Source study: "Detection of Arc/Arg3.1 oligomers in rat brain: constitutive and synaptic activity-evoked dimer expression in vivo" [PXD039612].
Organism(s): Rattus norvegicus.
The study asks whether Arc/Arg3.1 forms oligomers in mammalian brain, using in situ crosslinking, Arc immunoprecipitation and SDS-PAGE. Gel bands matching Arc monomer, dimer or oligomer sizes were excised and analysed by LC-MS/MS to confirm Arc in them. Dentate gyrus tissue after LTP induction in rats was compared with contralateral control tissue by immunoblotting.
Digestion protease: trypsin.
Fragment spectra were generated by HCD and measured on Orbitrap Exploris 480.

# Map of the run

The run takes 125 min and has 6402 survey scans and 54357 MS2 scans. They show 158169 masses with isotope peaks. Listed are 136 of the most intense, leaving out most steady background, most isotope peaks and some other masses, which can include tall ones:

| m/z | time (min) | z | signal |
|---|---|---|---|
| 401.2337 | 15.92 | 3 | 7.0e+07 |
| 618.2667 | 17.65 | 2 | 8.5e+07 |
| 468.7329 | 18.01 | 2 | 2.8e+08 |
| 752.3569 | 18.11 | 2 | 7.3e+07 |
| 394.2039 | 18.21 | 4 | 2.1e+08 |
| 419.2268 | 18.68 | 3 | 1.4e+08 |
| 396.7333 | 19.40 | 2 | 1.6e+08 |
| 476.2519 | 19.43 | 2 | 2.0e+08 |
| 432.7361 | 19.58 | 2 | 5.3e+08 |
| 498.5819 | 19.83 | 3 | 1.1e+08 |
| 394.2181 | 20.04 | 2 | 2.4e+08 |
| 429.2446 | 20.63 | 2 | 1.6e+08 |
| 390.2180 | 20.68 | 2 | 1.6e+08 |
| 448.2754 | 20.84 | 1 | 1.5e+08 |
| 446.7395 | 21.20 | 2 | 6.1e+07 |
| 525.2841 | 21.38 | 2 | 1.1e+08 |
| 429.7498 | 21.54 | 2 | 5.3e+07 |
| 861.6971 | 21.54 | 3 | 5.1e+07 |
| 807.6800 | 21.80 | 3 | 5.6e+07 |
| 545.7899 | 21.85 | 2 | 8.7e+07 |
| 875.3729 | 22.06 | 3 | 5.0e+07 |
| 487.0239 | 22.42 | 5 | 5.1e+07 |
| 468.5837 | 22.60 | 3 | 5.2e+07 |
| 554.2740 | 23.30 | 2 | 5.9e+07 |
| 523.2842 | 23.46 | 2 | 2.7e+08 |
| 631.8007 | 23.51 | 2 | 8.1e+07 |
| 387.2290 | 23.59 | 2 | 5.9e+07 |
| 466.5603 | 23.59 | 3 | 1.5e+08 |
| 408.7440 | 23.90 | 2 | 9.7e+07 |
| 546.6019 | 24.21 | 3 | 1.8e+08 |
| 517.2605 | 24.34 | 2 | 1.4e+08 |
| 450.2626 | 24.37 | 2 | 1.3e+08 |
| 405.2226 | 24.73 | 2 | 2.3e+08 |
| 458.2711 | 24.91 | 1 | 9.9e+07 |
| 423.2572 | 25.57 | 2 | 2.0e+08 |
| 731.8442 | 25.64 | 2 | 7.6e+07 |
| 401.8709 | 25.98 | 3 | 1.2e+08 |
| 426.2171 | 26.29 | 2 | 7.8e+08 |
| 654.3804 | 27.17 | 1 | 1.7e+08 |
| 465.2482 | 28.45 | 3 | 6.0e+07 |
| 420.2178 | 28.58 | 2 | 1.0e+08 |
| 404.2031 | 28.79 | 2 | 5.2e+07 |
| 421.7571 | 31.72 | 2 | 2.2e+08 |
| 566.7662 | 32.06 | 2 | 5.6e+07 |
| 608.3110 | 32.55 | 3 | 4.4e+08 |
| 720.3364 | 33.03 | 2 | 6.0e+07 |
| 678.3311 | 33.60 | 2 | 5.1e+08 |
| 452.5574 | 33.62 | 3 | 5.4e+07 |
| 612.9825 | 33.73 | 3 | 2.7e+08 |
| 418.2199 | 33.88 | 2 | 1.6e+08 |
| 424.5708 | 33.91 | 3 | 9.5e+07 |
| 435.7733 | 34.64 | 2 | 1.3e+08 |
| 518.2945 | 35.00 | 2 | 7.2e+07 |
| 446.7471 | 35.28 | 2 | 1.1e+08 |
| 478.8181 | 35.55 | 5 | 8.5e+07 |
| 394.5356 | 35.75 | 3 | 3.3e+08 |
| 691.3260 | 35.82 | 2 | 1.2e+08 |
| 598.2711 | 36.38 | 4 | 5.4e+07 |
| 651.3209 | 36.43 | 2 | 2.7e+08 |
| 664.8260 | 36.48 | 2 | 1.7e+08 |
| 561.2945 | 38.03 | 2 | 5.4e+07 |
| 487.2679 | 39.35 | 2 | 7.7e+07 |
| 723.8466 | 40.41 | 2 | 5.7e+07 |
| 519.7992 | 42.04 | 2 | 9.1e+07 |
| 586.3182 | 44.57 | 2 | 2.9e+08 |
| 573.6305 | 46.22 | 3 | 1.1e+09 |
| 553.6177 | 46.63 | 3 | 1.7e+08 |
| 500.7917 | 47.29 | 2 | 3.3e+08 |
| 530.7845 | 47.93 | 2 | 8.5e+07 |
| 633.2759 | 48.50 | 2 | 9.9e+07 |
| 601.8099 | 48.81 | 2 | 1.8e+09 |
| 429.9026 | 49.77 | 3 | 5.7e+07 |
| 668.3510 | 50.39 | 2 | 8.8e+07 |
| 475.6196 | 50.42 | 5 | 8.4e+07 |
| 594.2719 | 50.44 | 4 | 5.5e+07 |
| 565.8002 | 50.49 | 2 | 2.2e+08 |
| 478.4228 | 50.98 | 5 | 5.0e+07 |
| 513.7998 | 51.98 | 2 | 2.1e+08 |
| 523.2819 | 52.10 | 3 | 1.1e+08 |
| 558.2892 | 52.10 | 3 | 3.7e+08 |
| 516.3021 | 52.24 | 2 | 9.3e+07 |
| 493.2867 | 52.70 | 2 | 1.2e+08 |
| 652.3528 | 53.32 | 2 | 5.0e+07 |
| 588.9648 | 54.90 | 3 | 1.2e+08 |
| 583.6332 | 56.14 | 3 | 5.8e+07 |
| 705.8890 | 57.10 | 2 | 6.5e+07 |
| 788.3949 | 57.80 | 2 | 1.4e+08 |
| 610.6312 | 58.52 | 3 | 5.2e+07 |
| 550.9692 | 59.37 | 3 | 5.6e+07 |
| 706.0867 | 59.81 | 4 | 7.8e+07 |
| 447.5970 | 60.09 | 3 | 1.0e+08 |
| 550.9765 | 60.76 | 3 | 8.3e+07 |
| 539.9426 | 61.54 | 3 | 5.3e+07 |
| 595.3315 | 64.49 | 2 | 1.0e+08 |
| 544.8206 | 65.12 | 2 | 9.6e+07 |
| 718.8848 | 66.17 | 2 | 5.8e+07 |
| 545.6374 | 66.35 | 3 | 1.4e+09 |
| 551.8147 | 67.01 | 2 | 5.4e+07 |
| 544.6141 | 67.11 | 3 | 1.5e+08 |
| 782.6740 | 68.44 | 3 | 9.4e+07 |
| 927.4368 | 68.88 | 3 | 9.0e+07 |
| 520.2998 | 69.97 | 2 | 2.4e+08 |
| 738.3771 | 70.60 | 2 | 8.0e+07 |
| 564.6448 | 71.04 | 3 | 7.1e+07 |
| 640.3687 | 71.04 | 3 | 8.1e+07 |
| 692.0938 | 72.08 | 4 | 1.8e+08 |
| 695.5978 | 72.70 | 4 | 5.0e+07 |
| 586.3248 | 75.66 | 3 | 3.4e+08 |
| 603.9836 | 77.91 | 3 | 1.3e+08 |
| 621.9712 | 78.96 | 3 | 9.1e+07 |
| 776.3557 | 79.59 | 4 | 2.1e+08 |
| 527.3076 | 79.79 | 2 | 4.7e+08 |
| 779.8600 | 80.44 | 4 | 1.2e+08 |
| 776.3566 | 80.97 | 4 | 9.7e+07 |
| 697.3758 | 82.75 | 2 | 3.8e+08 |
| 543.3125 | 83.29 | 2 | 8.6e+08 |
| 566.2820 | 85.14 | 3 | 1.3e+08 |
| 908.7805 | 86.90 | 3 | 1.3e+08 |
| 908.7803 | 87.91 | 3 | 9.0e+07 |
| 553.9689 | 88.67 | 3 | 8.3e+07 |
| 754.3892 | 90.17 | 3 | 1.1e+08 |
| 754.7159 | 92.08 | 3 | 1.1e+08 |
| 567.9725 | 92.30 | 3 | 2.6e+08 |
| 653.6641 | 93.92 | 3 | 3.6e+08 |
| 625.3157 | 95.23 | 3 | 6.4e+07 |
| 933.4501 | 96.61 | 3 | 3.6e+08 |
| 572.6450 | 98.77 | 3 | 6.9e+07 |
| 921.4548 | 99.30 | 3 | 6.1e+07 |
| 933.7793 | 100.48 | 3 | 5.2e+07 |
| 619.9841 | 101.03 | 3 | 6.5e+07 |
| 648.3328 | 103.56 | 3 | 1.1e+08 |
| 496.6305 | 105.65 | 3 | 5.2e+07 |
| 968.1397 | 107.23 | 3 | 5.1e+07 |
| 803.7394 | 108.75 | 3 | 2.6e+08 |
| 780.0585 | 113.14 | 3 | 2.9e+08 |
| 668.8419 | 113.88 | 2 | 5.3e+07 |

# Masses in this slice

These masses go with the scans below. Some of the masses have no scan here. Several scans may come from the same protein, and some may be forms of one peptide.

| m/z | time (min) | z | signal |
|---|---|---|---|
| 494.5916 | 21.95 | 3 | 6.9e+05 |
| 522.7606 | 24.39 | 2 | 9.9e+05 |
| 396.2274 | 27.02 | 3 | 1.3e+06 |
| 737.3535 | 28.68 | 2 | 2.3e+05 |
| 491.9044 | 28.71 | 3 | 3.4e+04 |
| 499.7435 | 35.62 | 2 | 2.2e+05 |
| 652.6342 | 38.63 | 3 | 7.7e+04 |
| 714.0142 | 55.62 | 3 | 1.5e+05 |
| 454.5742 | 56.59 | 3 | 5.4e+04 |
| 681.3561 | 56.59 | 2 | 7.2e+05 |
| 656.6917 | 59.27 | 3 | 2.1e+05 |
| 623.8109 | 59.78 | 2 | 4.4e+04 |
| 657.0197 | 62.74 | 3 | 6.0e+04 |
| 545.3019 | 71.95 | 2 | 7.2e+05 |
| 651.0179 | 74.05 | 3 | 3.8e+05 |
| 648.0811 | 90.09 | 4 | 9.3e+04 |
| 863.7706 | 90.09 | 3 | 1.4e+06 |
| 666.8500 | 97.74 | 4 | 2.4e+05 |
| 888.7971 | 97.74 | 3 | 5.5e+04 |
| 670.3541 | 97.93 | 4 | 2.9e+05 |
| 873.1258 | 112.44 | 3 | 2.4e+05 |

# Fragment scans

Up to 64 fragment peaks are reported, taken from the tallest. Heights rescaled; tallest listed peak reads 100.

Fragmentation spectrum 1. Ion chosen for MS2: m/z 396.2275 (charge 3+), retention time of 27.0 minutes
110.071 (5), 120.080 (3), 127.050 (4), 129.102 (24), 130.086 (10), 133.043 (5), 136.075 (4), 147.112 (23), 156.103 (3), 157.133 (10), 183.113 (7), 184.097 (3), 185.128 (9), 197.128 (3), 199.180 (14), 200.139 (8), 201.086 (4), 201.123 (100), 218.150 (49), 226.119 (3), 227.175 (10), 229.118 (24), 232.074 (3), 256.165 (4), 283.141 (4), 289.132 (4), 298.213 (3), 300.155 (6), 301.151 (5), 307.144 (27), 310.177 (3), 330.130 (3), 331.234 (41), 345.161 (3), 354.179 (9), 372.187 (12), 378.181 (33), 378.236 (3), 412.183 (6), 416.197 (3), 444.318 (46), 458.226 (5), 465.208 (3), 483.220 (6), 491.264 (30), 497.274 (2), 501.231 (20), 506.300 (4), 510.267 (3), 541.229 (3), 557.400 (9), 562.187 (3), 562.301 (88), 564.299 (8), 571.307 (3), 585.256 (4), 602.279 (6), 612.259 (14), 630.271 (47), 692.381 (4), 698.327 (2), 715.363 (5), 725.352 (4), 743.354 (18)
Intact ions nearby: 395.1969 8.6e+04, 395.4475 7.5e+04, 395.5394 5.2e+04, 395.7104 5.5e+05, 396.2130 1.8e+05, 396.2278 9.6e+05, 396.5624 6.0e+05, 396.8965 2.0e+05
Peak identities: [(147.112, "y1 +K"), (218.150, "y2 +A"), (331.234, "y3 +I"), (444.318, "y4 +I"), (557.400, "y5 +I"), (301.151, "b3 +GDK"), (372.187, "b4 +A"), (501.231, "b5 +E"), (630.271, "b6 +E"), (743.354, "b7 +I"), (129.102, "y1-18"), (130.086, "y1-17"), (200.139, "y2-18"), (201.123, "y2-17"), (283.141, "b3-18"), (354.179, "b4-18"), (483.220, "b5-18"), (612.259, "b6-18"), (725.352, "b7-18"), (602.279, "a6"), (715.363, "a7"), (157.133, "int. IA-28"), (185.128, "int. IA"), (199.180, "int. II-28"), (201.086, "int. AE"), (227.175, "int. II"), (298.213, "int. IIA"), (330.130, "int. AEE"), (458.226, "int. KAEE")]
Peptide call: GDKAEEIIIAK (confidence 99%)

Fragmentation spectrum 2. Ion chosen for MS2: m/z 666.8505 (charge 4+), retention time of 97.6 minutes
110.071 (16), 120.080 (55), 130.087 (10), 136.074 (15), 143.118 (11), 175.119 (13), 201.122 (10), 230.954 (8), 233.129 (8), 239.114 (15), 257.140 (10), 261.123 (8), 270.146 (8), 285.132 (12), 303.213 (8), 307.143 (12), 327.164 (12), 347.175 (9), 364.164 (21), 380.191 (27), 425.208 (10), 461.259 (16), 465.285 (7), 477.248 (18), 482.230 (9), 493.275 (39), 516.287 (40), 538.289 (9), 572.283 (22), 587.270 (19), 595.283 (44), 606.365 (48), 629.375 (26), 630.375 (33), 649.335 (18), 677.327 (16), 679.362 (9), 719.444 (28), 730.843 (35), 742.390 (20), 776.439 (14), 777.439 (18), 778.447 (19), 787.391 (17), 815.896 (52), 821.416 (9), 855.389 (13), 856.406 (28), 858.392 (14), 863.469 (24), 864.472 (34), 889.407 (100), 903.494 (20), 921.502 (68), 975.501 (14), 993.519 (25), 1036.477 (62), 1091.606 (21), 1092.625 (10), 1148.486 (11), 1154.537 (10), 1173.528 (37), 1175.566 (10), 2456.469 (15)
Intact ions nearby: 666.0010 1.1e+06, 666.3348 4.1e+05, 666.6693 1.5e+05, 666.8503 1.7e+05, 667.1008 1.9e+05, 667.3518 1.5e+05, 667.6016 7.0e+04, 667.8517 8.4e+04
Peak identities: [(307.143, "y2 +C(cam)K"), (364.164, "y3 +G"), (477.248, "y4 +I"), (677.327, "y6 +AE"), (889.407, "y8 +PD"), (1036.477, "y9 +F"), (1173.528, "y10 +H"), (587.270, "y10^2"), (730.843, "y13^2 +SSI"), (787.391, "y14^2 +L"), (815.896, "y15^2 +G"), (380.191, "b3 +LEH"), (493.275, "b4 +L"), (606.365, "b5 +L"), (719.444, "b6 +L"), (921.502, "b8 +SD"), (461.259, "b8^2"), (1091.606, "b10 +IG"), (130.087, "y1-17"), (903.494, "b8-18"), (201.122, "int. LS"), (257.140, "int. HF-28"), (285.132, "int. HF"), (110.071, "imm. H"), (120.080, "imm. F")]
Peptide call: LEHLLLSDIGLSSIHFPDAEIGC(cam)K (confidence 99%)
Apparently also in the isolation window: THNLEPYFESFINNLR, charge 3, m/z 665.33; its peaks: y1 175.119, b2 239.114, y4 516.287, b5 595.283, y5 629.375, y6 776.439, y7 863.469

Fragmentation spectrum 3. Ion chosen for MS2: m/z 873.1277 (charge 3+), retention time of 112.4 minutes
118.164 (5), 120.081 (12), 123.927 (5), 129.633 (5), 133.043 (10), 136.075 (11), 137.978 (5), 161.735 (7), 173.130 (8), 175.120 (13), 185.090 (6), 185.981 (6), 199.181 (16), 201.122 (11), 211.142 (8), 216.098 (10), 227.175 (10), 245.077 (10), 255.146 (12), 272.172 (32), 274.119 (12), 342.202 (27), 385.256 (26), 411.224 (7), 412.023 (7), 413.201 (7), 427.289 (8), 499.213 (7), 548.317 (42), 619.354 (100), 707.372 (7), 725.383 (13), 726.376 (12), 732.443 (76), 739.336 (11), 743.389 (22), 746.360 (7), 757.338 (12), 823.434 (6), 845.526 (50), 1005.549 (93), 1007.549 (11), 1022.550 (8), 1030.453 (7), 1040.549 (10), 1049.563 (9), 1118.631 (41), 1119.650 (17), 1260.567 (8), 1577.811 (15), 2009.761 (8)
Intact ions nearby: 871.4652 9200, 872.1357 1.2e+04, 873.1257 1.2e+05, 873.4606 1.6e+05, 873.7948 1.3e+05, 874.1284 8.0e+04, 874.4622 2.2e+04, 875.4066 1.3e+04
Peak identities: [(175.120, "y1 +R"), (272.172, "y2 +P"), (385.256, "y3 +L"), (548.317, "y4 +Y"), (619.354, "y5 +A"), (732.443, "y6 +I"), (845.526, "y7 +L"), (1005.549, "y8 +C(cam)"), (1118.631, "y9 +L"), (1577.811, "y13"), (227.175, "b2 +LL"), (342.202, "b3 +D"), (743.389, "b7"), (1040.549, "b10 +PSI"), (255.146, "y2-17"), (725.383, "b7-18"), (726.376, "b7-17"), (823.434, "b8-17"), (1022.550, "b10-18"), (199.181, "a2"), (173.130, "int. LS-28"), (185.090, "int. PS"), (201.122, "int. LS"), (211.142, "int. LP"), (216.098, "int. SQ"), (245.077, "int. DE"), (274.119, "int. LC(cam)"), (413.201, "int. PSID"), (133.043, "imm. C(cam)"), (136.075, "imm. Y")]
Peptide call: LLDLSSNPSIDESQLC(cam)LIAYLPR (confidence 99%)

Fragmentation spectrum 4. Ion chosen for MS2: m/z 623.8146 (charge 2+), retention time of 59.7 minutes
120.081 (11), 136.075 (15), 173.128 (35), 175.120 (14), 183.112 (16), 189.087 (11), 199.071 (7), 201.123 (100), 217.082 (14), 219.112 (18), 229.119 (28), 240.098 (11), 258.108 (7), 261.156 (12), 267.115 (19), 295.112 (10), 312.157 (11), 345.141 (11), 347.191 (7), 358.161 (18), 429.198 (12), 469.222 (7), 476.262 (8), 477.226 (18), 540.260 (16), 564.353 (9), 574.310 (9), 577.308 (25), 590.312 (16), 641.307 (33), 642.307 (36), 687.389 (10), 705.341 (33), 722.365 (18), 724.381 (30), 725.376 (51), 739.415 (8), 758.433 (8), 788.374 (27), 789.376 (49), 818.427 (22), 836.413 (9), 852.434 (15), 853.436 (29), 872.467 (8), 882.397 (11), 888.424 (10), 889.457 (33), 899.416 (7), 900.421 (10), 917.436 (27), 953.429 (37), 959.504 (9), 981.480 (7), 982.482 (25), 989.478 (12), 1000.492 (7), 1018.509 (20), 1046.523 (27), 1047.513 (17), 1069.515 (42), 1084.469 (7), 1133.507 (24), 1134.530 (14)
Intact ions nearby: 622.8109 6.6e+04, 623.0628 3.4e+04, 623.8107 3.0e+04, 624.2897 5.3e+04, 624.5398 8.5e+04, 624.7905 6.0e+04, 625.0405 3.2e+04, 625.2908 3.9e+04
Peak identities: [(261.156, "y2 +NK"), (477.226, "y4 +SE"), (590.312, "y5 +L"), (705.341, "y6 +D"), (818.427, "y7 +L"), (889.457, "y8 +A"), (1018.509, "y9 +E"), (229.119, "b2 +DL"), (358.161, "b3 +E"), (429.198, "b4 +A"), (1000.492, "y9-18"), (201.123, "a2")]
Peptide call: DLEALDLSENK (confidence 99%)

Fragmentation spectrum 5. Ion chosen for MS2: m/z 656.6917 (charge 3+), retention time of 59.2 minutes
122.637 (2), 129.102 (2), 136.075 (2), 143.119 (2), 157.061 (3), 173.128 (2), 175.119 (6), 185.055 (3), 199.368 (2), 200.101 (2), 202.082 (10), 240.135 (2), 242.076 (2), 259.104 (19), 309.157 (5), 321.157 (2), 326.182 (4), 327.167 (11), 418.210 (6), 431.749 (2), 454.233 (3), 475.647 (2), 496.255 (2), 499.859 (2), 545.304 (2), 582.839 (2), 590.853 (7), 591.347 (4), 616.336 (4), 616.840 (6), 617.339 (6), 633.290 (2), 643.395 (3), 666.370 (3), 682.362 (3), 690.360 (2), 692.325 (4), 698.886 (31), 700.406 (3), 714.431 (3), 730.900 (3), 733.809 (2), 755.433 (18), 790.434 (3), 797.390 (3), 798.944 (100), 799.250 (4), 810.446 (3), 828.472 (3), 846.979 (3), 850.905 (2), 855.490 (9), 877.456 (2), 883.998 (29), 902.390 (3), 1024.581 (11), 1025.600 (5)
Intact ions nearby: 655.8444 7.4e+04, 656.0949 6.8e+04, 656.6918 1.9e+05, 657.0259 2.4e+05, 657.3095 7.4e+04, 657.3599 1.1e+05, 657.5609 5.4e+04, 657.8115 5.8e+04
Peak identities: [(175.119, "y1 +R"), (643.395, "y5"), (714.431, "y6 +A"), (828.472, "y7 +N"), (1024.581, "y9 +PV"), (590.853, "y10^2 +R"), (698.886, "y12^2 +SE"), (755.433, "y13^2 +I"), (798.944, "y14^2 +S"), (855.490, "y15^2 +I"), (883.998, "y16^2 +G"), (202.082, "b2 +SN"), (259.104, "b3 +G"), (690.360, "y12-17^2"), (790.434, "y14-17^2"), (846.979, "y15-17^2"), (185.055, "b2-17"), (242.076, "b3-17")]
Peptide call: SNGISISERPVNALQNLR (confidence 99%)

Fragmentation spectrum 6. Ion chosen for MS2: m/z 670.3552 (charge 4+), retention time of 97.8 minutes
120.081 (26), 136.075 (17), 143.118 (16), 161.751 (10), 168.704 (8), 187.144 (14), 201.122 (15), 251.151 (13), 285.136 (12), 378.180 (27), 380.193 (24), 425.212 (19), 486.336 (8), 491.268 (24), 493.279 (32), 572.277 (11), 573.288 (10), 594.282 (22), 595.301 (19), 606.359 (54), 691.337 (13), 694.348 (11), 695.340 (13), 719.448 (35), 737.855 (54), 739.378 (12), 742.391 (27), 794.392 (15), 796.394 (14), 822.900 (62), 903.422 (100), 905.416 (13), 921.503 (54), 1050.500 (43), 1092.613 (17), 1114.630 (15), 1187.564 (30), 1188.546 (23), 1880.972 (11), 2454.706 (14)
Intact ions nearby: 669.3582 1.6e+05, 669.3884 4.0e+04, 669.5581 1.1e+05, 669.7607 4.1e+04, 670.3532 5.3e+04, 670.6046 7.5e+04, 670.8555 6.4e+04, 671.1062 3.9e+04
Compared with scan 2, the neutral mass is about 14.02 Da heavier. Shared peaks include that scan's b3, b4, b5, b6 and b8. Moved by the same mass: that scan's y3 to 378.180, y4 to 491.268, y6 to 691.337, y8 to 903.422, y9 to 1050.500.
Peak identities: [(378.180, "y3 +GC(pam)K"), (491.268, "y4 +I"), (691.337, "y6 +AE"), (903.422, "y8 +PD"), (1050.500, "y9 +F"), (1187.564, "y10 +H"), (594.282, "y10^2"), (694.348, "y12^2 +SI"), (737.855, "y13^2 +S"), (794.392, "y14^2 +L"), (822.900, "y15^2 +G"), (380.193, "b3 +LEH"), (493.279, "b4 +L"), (606.359, "b5 +L"), (719.448, "b6 +L"), (921.503, "b8 +SD"), (201.122, "int. LS"), (251.151, "int. HL"), (285.136, "int. HF"), (425.212, "int. SSIH"), (120.081, "imm. F")]
Peptide call: LEHLLLSDIGLSSIHFPDAEIGC(pam)K (confidence 75%)

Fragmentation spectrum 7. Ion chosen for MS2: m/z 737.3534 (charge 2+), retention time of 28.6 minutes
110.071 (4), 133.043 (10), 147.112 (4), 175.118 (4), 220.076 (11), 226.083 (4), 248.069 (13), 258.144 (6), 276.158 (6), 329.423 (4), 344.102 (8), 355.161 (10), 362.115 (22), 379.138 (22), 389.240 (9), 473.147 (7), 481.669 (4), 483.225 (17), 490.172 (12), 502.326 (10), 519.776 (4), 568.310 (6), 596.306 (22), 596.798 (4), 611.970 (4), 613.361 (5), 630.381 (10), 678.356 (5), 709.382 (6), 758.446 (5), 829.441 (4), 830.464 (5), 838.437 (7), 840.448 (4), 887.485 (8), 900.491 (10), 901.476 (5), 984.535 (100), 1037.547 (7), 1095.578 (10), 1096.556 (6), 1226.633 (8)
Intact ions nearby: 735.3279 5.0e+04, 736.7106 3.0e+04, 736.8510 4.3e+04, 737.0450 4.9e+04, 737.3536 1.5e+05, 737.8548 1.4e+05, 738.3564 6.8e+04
Peak identities: [(147.112, "y1 +K"), (276.158, "y2 +E"), (389.240, "y3 +L"), (502.326, "y4 +I"), (630.381, "y5 +Q"), (758.446, "y6 +Q"), (887.485, "y7 +E"), (984.535, "y8 +P"), (1226.633, "y10 +NQ"), (248.069, "b2 +C(cam)S"), (362.115, "b3 +N"), (490.172, "b4 +Q"), (258.144, "y2-18"), (613.361, "y5-17"), (1095.578, "y9-17"), (344.102, "b3-18"), (473.147, "b4-17"), (133.043, "a1"), (220.076, "a2"), (355.161, "int. QPE"), (596.306, "int. PEQQI")]
Peptide call: C(cam)SNQPEQQILEK (confidence 99%)

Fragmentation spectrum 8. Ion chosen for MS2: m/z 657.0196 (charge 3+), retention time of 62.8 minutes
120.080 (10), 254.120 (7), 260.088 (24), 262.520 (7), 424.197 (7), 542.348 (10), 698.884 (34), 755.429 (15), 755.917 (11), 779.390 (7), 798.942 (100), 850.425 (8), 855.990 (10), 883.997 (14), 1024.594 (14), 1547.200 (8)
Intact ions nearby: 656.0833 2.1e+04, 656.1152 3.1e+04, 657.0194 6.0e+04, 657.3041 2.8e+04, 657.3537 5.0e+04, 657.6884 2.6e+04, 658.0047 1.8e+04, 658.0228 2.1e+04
Against scan 5, this peptide measures about 0.98 Da heavier. Shared peaks include that scan's y9, y12^2, y13^2, y14^2 and y16^2. Moved by the same mass: scan 5's b3 to 260.088.
Peak identities: [(1024.594, "y9"), (698.884, "y12^2 +SER"), (755.429, "y13^2 +I"), (798.942, "y14^2 +S"), (883.997, "y16^2 +GI"), (260.088, "b3 +SN(deam)G")]
Peptide call: SN(deam)GISISERPVNALQNLR (confidence 90%)

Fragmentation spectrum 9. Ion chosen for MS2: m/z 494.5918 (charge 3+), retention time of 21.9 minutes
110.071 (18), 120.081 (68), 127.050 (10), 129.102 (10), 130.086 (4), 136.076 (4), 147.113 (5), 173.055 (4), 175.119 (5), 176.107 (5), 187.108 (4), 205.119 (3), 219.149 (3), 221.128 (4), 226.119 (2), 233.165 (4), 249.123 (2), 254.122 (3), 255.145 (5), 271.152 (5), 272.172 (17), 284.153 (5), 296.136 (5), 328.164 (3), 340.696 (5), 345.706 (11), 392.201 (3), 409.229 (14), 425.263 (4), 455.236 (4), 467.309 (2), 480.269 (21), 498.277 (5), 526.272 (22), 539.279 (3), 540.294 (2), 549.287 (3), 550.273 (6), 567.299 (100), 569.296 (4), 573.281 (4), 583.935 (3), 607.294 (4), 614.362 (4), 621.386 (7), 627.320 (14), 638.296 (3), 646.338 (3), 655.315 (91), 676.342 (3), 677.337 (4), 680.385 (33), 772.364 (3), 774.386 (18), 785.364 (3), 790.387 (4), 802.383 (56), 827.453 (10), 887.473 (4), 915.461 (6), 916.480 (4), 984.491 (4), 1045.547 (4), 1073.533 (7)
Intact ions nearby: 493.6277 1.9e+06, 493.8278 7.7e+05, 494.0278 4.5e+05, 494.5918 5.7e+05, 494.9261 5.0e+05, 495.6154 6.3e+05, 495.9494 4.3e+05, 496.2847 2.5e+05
Peak identities: [(175.119, "y1 +R"), (272.172, "y2 +P"), (409.229, "y3 +H"), (205.119, "y3^2"), (480.269, "y4 +A"), (567.299, "y5 +S"), (284.153, "y5^2"), (680.385, "y6 +L"), (340.696, "y6^2"), (827.453, "y7 +F"), (271.152, "b2 +NR"), (455.236, "b4 +PS"), (526.272, "b5 +A"), (655.315, "b6 +E"), (328.164, "b6^2"), (802.383, "b7 +F"), (915.461, "b8 +L"), (1073.533, "b10 +SA"), (255.145, "y2-17"), (392.201, "y3-17"), (549.287, "y5-18"), (550.273, "y5-17"), (254.122, "b2-17"), (638.296, "b6-17"), (785.364, "b7-17"), (984.491, "b9-18"), (498.277, "a5"), (627.320, "a6"), (774.386, "a7"), (887.473, "a8"), (1045.547, "a10"), (296.136, "int. SAH"), (110.071, "imm. H"), (120.081, "imm. F")]
Peptide call: NRPSAEFLSAHPR (confidence 99%)

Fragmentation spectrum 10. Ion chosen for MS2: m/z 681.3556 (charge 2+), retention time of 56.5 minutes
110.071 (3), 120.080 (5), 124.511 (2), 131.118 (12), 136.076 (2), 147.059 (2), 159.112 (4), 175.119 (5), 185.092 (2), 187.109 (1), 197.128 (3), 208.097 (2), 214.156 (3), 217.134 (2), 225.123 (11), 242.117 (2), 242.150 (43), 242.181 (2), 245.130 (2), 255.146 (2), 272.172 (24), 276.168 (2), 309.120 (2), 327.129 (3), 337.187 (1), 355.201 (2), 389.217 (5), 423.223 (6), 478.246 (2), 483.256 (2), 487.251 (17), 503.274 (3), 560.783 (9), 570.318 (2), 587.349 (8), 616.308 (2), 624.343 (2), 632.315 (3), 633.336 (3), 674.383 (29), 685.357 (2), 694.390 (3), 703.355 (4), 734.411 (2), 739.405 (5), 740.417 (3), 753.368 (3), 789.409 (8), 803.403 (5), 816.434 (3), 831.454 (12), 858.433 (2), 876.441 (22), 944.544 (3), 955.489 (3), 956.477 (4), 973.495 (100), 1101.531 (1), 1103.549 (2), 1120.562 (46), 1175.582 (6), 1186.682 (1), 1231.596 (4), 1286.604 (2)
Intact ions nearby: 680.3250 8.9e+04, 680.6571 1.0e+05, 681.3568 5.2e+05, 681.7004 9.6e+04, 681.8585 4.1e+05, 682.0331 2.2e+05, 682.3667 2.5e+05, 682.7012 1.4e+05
Peak identities: [(175.119, "y1 +R"), (276.168, "y2 +T"), (587.349, "y5 +PTL"), (674.383, "y6 +S"), (789.409, "y7 +D"), (876.441, "y8 +S"), (973.495, "y9 +P"), (487.251, "y9^2"), (1120.562, "y10 +F"), (560.783, "y10^2"), (242.150, "b2 +LQ"), (389.217, "b3 +F"), (570.318, "y5-17"), (858.433, "y8-18"), (955.489, "y9-18"), (956.477, "y9-17"), (478.246, "y9-18^2"), (1231.596, "y11-17"), (225.123, "b2-17"), (214.156, "a2"), (185.092, "int. PS"), (217.134, "int. FP-28"), (245.130, "int. FP"), (120.080, "imm. F")]
Peptide call: LQFPSDSPTLTR (confidence 99%)

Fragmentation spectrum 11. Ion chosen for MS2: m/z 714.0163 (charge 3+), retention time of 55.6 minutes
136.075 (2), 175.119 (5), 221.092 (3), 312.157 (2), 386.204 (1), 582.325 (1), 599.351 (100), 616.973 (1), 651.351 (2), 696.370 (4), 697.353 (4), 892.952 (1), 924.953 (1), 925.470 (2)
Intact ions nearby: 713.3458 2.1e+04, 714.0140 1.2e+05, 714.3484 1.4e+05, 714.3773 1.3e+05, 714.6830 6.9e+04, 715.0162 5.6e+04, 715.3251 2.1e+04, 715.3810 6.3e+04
Peak identities: [(651.351, "y5"), (924.953, "y15^2"), (616.973, "y15^3"), (221.092, "b2 +YG"), (892.952, "y15-64^2"), (136.075, "imm. Y")]
Peptide call: YGAPEDEELKTQQPFM(ox)LK (confidence 60%)

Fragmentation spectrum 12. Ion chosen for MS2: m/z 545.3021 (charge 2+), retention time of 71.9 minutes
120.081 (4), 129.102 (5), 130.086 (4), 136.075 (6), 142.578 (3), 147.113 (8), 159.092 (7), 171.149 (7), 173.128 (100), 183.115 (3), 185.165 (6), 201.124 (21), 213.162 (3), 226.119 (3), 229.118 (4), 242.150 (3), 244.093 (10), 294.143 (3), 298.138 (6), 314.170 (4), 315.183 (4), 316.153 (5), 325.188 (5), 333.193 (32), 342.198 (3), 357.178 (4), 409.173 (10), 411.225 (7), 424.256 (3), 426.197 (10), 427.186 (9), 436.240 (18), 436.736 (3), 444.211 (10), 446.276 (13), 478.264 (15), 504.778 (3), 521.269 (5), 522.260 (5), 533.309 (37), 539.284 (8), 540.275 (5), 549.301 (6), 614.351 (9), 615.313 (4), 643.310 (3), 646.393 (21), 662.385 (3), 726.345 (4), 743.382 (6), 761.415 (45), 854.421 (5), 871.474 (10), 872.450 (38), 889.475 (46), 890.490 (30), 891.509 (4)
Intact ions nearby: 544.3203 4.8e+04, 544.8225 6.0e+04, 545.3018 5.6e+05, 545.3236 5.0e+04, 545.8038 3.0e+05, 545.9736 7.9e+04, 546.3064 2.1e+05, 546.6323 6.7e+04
Peak identities: [(147.113, "y1 +K"), (333.193, "y2 +W"), (446.276, "y3 +L"), (533.309, "y4 +S"), (646.393, "y5 +I"), (761.415, "y6 +D"), (889.475, "y7 +Q"), (201.124, "b2 +SL"), (444.211, "b4 +QD"), (129.102, "y1-18"), (130.086, "y1-17"), (315.183, "y5-17^2"), (871.474, "y7-18"), (872.450, "y7-17"), (436.240, "y7-18^2"), (183.115, "b2-18"), (426.197, "b4-18"), (427.186, "b4-17"), (539.284, "b5-18"), (173.128, "a2"), (229.118, "int. DI"), (242.150, "int. LQ"), (244.093, "int. QD"), (298.138, "int. DIS-18"), (316.153, "int. DIS"), (357.178, "int. LQD"), (159.092, "imm. W")]
Peptide call: SLQDISLWK (confidence 99%)

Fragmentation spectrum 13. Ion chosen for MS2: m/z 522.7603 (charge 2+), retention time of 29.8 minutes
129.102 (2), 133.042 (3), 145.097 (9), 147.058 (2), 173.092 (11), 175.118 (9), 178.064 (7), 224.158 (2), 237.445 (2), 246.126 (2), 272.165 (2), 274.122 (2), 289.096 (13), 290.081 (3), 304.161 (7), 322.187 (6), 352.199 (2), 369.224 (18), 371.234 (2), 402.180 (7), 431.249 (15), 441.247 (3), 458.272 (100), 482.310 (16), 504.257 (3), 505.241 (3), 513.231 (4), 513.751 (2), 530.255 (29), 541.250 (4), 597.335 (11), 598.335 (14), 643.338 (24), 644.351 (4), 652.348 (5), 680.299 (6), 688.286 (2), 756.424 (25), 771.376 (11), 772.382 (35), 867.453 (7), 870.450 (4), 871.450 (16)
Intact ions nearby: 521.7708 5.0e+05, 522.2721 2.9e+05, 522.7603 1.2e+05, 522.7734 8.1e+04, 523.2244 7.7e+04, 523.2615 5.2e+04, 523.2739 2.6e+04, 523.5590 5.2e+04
Peak identities: [(175.118, "y1 +R"), (304.161, "y2 +E"), (530.255, "y4 +PE"), (643.338, "y5 +L"), (756.424, "y6 +I"), (289.096, "b2 +C(cam)Q"), (402.180, "b3 +I"), (513.231, "y4-17"), (867.453, "y7-17"), (133.042, "a1"), (513.751, "parent-18^2")]
Peptide call: C(cam)QILPEER (confidence 99%)

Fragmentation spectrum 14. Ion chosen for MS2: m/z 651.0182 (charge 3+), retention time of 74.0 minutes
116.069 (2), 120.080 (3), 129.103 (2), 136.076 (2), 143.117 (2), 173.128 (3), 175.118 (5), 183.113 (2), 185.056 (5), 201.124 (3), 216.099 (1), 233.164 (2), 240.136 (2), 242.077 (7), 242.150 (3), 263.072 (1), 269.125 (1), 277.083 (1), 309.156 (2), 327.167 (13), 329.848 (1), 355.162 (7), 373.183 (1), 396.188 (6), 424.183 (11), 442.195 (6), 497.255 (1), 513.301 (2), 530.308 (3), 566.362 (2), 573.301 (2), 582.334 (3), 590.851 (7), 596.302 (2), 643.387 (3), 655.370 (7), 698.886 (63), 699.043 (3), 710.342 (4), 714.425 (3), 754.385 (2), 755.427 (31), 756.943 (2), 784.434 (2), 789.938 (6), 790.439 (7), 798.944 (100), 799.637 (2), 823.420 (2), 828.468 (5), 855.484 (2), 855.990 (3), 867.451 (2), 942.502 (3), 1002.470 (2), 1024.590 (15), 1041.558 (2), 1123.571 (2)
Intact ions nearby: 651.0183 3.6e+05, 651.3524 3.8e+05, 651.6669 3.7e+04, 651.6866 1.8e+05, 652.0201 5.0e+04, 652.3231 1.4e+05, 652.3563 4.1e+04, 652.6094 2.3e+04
Against scan 5, this peptide measures about 17.02 Da lighter. Recurring here: that scan's y6, y7, y9, y10^2, y12^2, y13^2, y14^2 and y15^2. Moved by the same mass: scan 5's b2 to 185.056, b3 to 242.077.
Peak identities: [(175.118, "y1 +R"), (530.308, "y4 +QNL"), (643.387, "y5 +L"), (714.425, "y6 +A"), (828.468, "y7 +N"), (1024.590, "y9 +PV"), (590.851, "y10^2 +R"), (655.370, "y11^2 +E"), (698.886, "y12^2 +S"), (755.427, "y13^2 +I"), (798.944, "y14^2 +S"), (855.484, "y15^2 +I"), (185.056, "b2 +SN(-nh3)"), (242.077, "b3 +G"), (355.162, "b4 +I"), (442.195, "b5 +S"), (1123.571, "b11"), (582.334, "y10-17^2"), (789.938, "y14-18^2"), (790.439, "y14-17^2"), (424.183, "b5-18"), (823.420, "b16-18^2"), (327.167, "a4"), (173.128, "int. IS-28"), (183.113, "int. IS-18"), (201.124, "int. IS"), (242.150, "int. LQ"), (373.183, "int. SER"), (855.990, "y15^2 13C")]
Peptide call: SN(-nh3)GISISERPVNALQNLR (confidence 75%)

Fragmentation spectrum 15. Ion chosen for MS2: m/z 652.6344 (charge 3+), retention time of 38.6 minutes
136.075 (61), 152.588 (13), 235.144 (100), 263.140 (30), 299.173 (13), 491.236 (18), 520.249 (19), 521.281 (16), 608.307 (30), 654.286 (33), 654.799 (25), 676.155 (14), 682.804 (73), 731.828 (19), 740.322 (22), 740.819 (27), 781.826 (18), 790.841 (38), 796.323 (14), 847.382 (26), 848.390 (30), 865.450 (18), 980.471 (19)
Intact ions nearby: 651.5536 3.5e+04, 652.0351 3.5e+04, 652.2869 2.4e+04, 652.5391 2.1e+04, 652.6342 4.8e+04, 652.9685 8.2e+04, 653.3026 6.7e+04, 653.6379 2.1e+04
Peak identities: [(521.281, "y4"), (608.307, "y5 +S"), (865.450, "y7 +EK"), (980.471, "y8 +D"), (654.286, "y11^2 +PDD"), (682.804, "y12^2 +G"), (740.322, "y13^2 +D"), (790.841, "y14^2 +T"), (847.382, "y15^2 +L"), (263.140, "b2 +YV"), (796.323, "b14-18^2"), (235.144, "a2"), (136.075, "imm. Y"), (740.819, "y13^2 13C")]
Peptide call: YVLTDGPDDDEKSC(pam)SLK (confidence 70%)

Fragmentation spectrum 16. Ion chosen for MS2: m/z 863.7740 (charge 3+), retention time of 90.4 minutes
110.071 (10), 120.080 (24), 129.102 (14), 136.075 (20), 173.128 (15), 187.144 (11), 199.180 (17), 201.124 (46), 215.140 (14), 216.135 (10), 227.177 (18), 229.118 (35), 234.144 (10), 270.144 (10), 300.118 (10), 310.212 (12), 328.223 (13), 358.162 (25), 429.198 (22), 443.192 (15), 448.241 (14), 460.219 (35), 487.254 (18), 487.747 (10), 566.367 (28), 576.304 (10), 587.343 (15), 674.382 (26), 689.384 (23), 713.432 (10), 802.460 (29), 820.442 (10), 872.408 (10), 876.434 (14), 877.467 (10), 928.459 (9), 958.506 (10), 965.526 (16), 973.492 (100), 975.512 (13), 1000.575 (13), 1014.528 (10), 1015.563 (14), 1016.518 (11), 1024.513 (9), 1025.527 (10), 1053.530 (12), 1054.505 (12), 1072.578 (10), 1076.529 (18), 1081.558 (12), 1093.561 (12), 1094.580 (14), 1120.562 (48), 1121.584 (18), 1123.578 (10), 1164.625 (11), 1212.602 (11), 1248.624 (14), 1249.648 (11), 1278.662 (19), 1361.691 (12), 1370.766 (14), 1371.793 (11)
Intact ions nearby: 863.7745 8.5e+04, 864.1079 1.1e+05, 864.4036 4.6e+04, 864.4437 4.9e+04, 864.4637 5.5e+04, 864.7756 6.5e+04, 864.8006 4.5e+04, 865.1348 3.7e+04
Against scan 10, the neutral mass is about 1227.60 Da heavier. Recurring here: that scan's y5, y6, y8, y9, y9^2 and y10.
Peak identities: [(587.343, "y5"), (674.382, "y6 +S"), (876.434, "y8 +SD"), (973.492, "y9 +P"), (487.254, "y9^2"), (1120.562, "y10 +F"), (1248.624, "y11 +Q"), (1361.691, "y12 +L"), (1024.513, "y18^2"), (229.118, "b2 +DL"), (358.162, "b3 +E"), (429.198, "b4 +A"), (958.506, "y17-17^2"), (201.124, "a2"), (300.118, "int. PSD"), (460.219, "int. QFPS"), (120.080, "imm. F")]
Peptide call: DLEALDLSENKLQFPSDSPTLTR (confidence 99%)

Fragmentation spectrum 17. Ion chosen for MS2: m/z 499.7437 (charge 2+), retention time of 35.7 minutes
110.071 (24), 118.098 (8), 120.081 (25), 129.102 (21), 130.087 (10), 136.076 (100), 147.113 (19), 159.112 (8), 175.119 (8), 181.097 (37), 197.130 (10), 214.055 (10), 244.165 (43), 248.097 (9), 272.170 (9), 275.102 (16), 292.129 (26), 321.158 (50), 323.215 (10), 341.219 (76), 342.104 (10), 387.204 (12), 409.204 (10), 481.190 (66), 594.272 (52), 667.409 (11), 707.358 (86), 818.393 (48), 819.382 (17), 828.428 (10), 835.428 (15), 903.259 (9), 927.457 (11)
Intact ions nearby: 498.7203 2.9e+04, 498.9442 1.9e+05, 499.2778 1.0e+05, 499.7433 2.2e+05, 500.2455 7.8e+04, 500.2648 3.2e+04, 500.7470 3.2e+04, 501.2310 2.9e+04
Peak identities: [(147.113, "y1 +K"), (321.158, "y2 +C(pam)"), (481.190, "y3 +C(cam)"), (594.272, "y4 +L"), (707.358, "y5 +L"), (292.129, "b2 +YQ"), (129.102, "y1-18"), (130.087, "y1-17"), (818.393, "y6-17"), (275.102, "b2-17"), (387.204, "b3-18"), (136.076, "imm. Y")]
Peptide call: YQLLC(cam)C(pam)K (confidence 90%)

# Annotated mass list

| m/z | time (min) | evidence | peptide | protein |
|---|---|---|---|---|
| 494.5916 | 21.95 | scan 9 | NRPSAEFLSAHPR | Tbce |
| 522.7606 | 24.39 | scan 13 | C(cam)QILPEER | Tbce |
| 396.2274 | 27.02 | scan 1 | GDKAEEIIIAK | Tbce |
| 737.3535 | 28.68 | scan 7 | C(cam)SNQPEQQILEK | Tbce |
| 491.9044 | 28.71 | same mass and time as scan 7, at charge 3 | C(cam)SNQPEQQILEK | Tbce |
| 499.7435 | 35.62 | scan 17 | YQLLC(cam)C(pam)K | Tbce |
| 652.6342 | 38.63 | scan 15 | YVLTDGPDDDEKSC(pam)SLK (uncertain) | Tbce, if the peptide is right |
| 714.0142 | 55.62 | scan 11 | YGAPEDEELKTQQPFM(ox)LK (uncertain) | Tbce, if the peptide is right |
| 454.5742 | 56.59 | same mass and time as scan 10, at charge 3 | LQFPSDSPTLTR | Tbce |
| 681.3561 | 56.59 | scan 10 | LQFPSDSPTLTR | Tbce |
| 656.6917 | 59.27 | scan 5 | SNGISISERPVNALQNLR | Tbce |
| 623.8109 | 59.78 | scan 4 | DLEALDLSENK | Tbce |
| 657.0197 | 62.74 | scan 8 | SN(deam)GISISERPVNALQNLR | Tbce |
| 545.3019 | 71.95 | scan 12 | SLQDISLWK | Tbce |
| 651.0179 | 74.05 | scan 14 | SN(-nh3)GISISERPVNALQNLR (uncertain) | Tbce, if the peptide is right |
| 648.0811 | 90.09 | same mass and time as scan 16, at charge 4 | DLEALDLSENKLQFPSDSPTLTR | Tbce |
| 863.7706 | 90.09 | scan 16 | DLEALDLSENKLQFPSDSPTLTR | Tbce |
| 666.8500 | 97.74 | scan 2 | LEHLLLSDIGLSSIHFPDAEIGC(cam)K | Tbce |
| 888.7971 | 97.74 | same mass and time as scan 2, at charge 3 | LEHLLLSDIGLSSIHFPDAEIGC(cam)K | Tbce |
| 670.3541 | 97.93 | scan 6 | LEHLLLSDIGLSSIHFPDAEIGC(pam)K (uncertain) | Tbce, if the peptide is right |
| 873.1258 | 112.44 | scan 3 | LLDLSSNPSIDESQLC(cam)LIAYLPR | Tbce |

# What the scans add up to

- Scans 1, 2, 3, 4, 5, 7, 8, 9, 10, 12, 13, 16 and 17: 12 peptides of Tubulin-specific chaperone E (Tbce, Q5FVQ9). These scans cover residues 128-136, 180-202, 239-303, 348-358, 368-375, 402-421 and 449-460 of its 524 residues. Scans 6, 11, 14 and 15 may belong here too.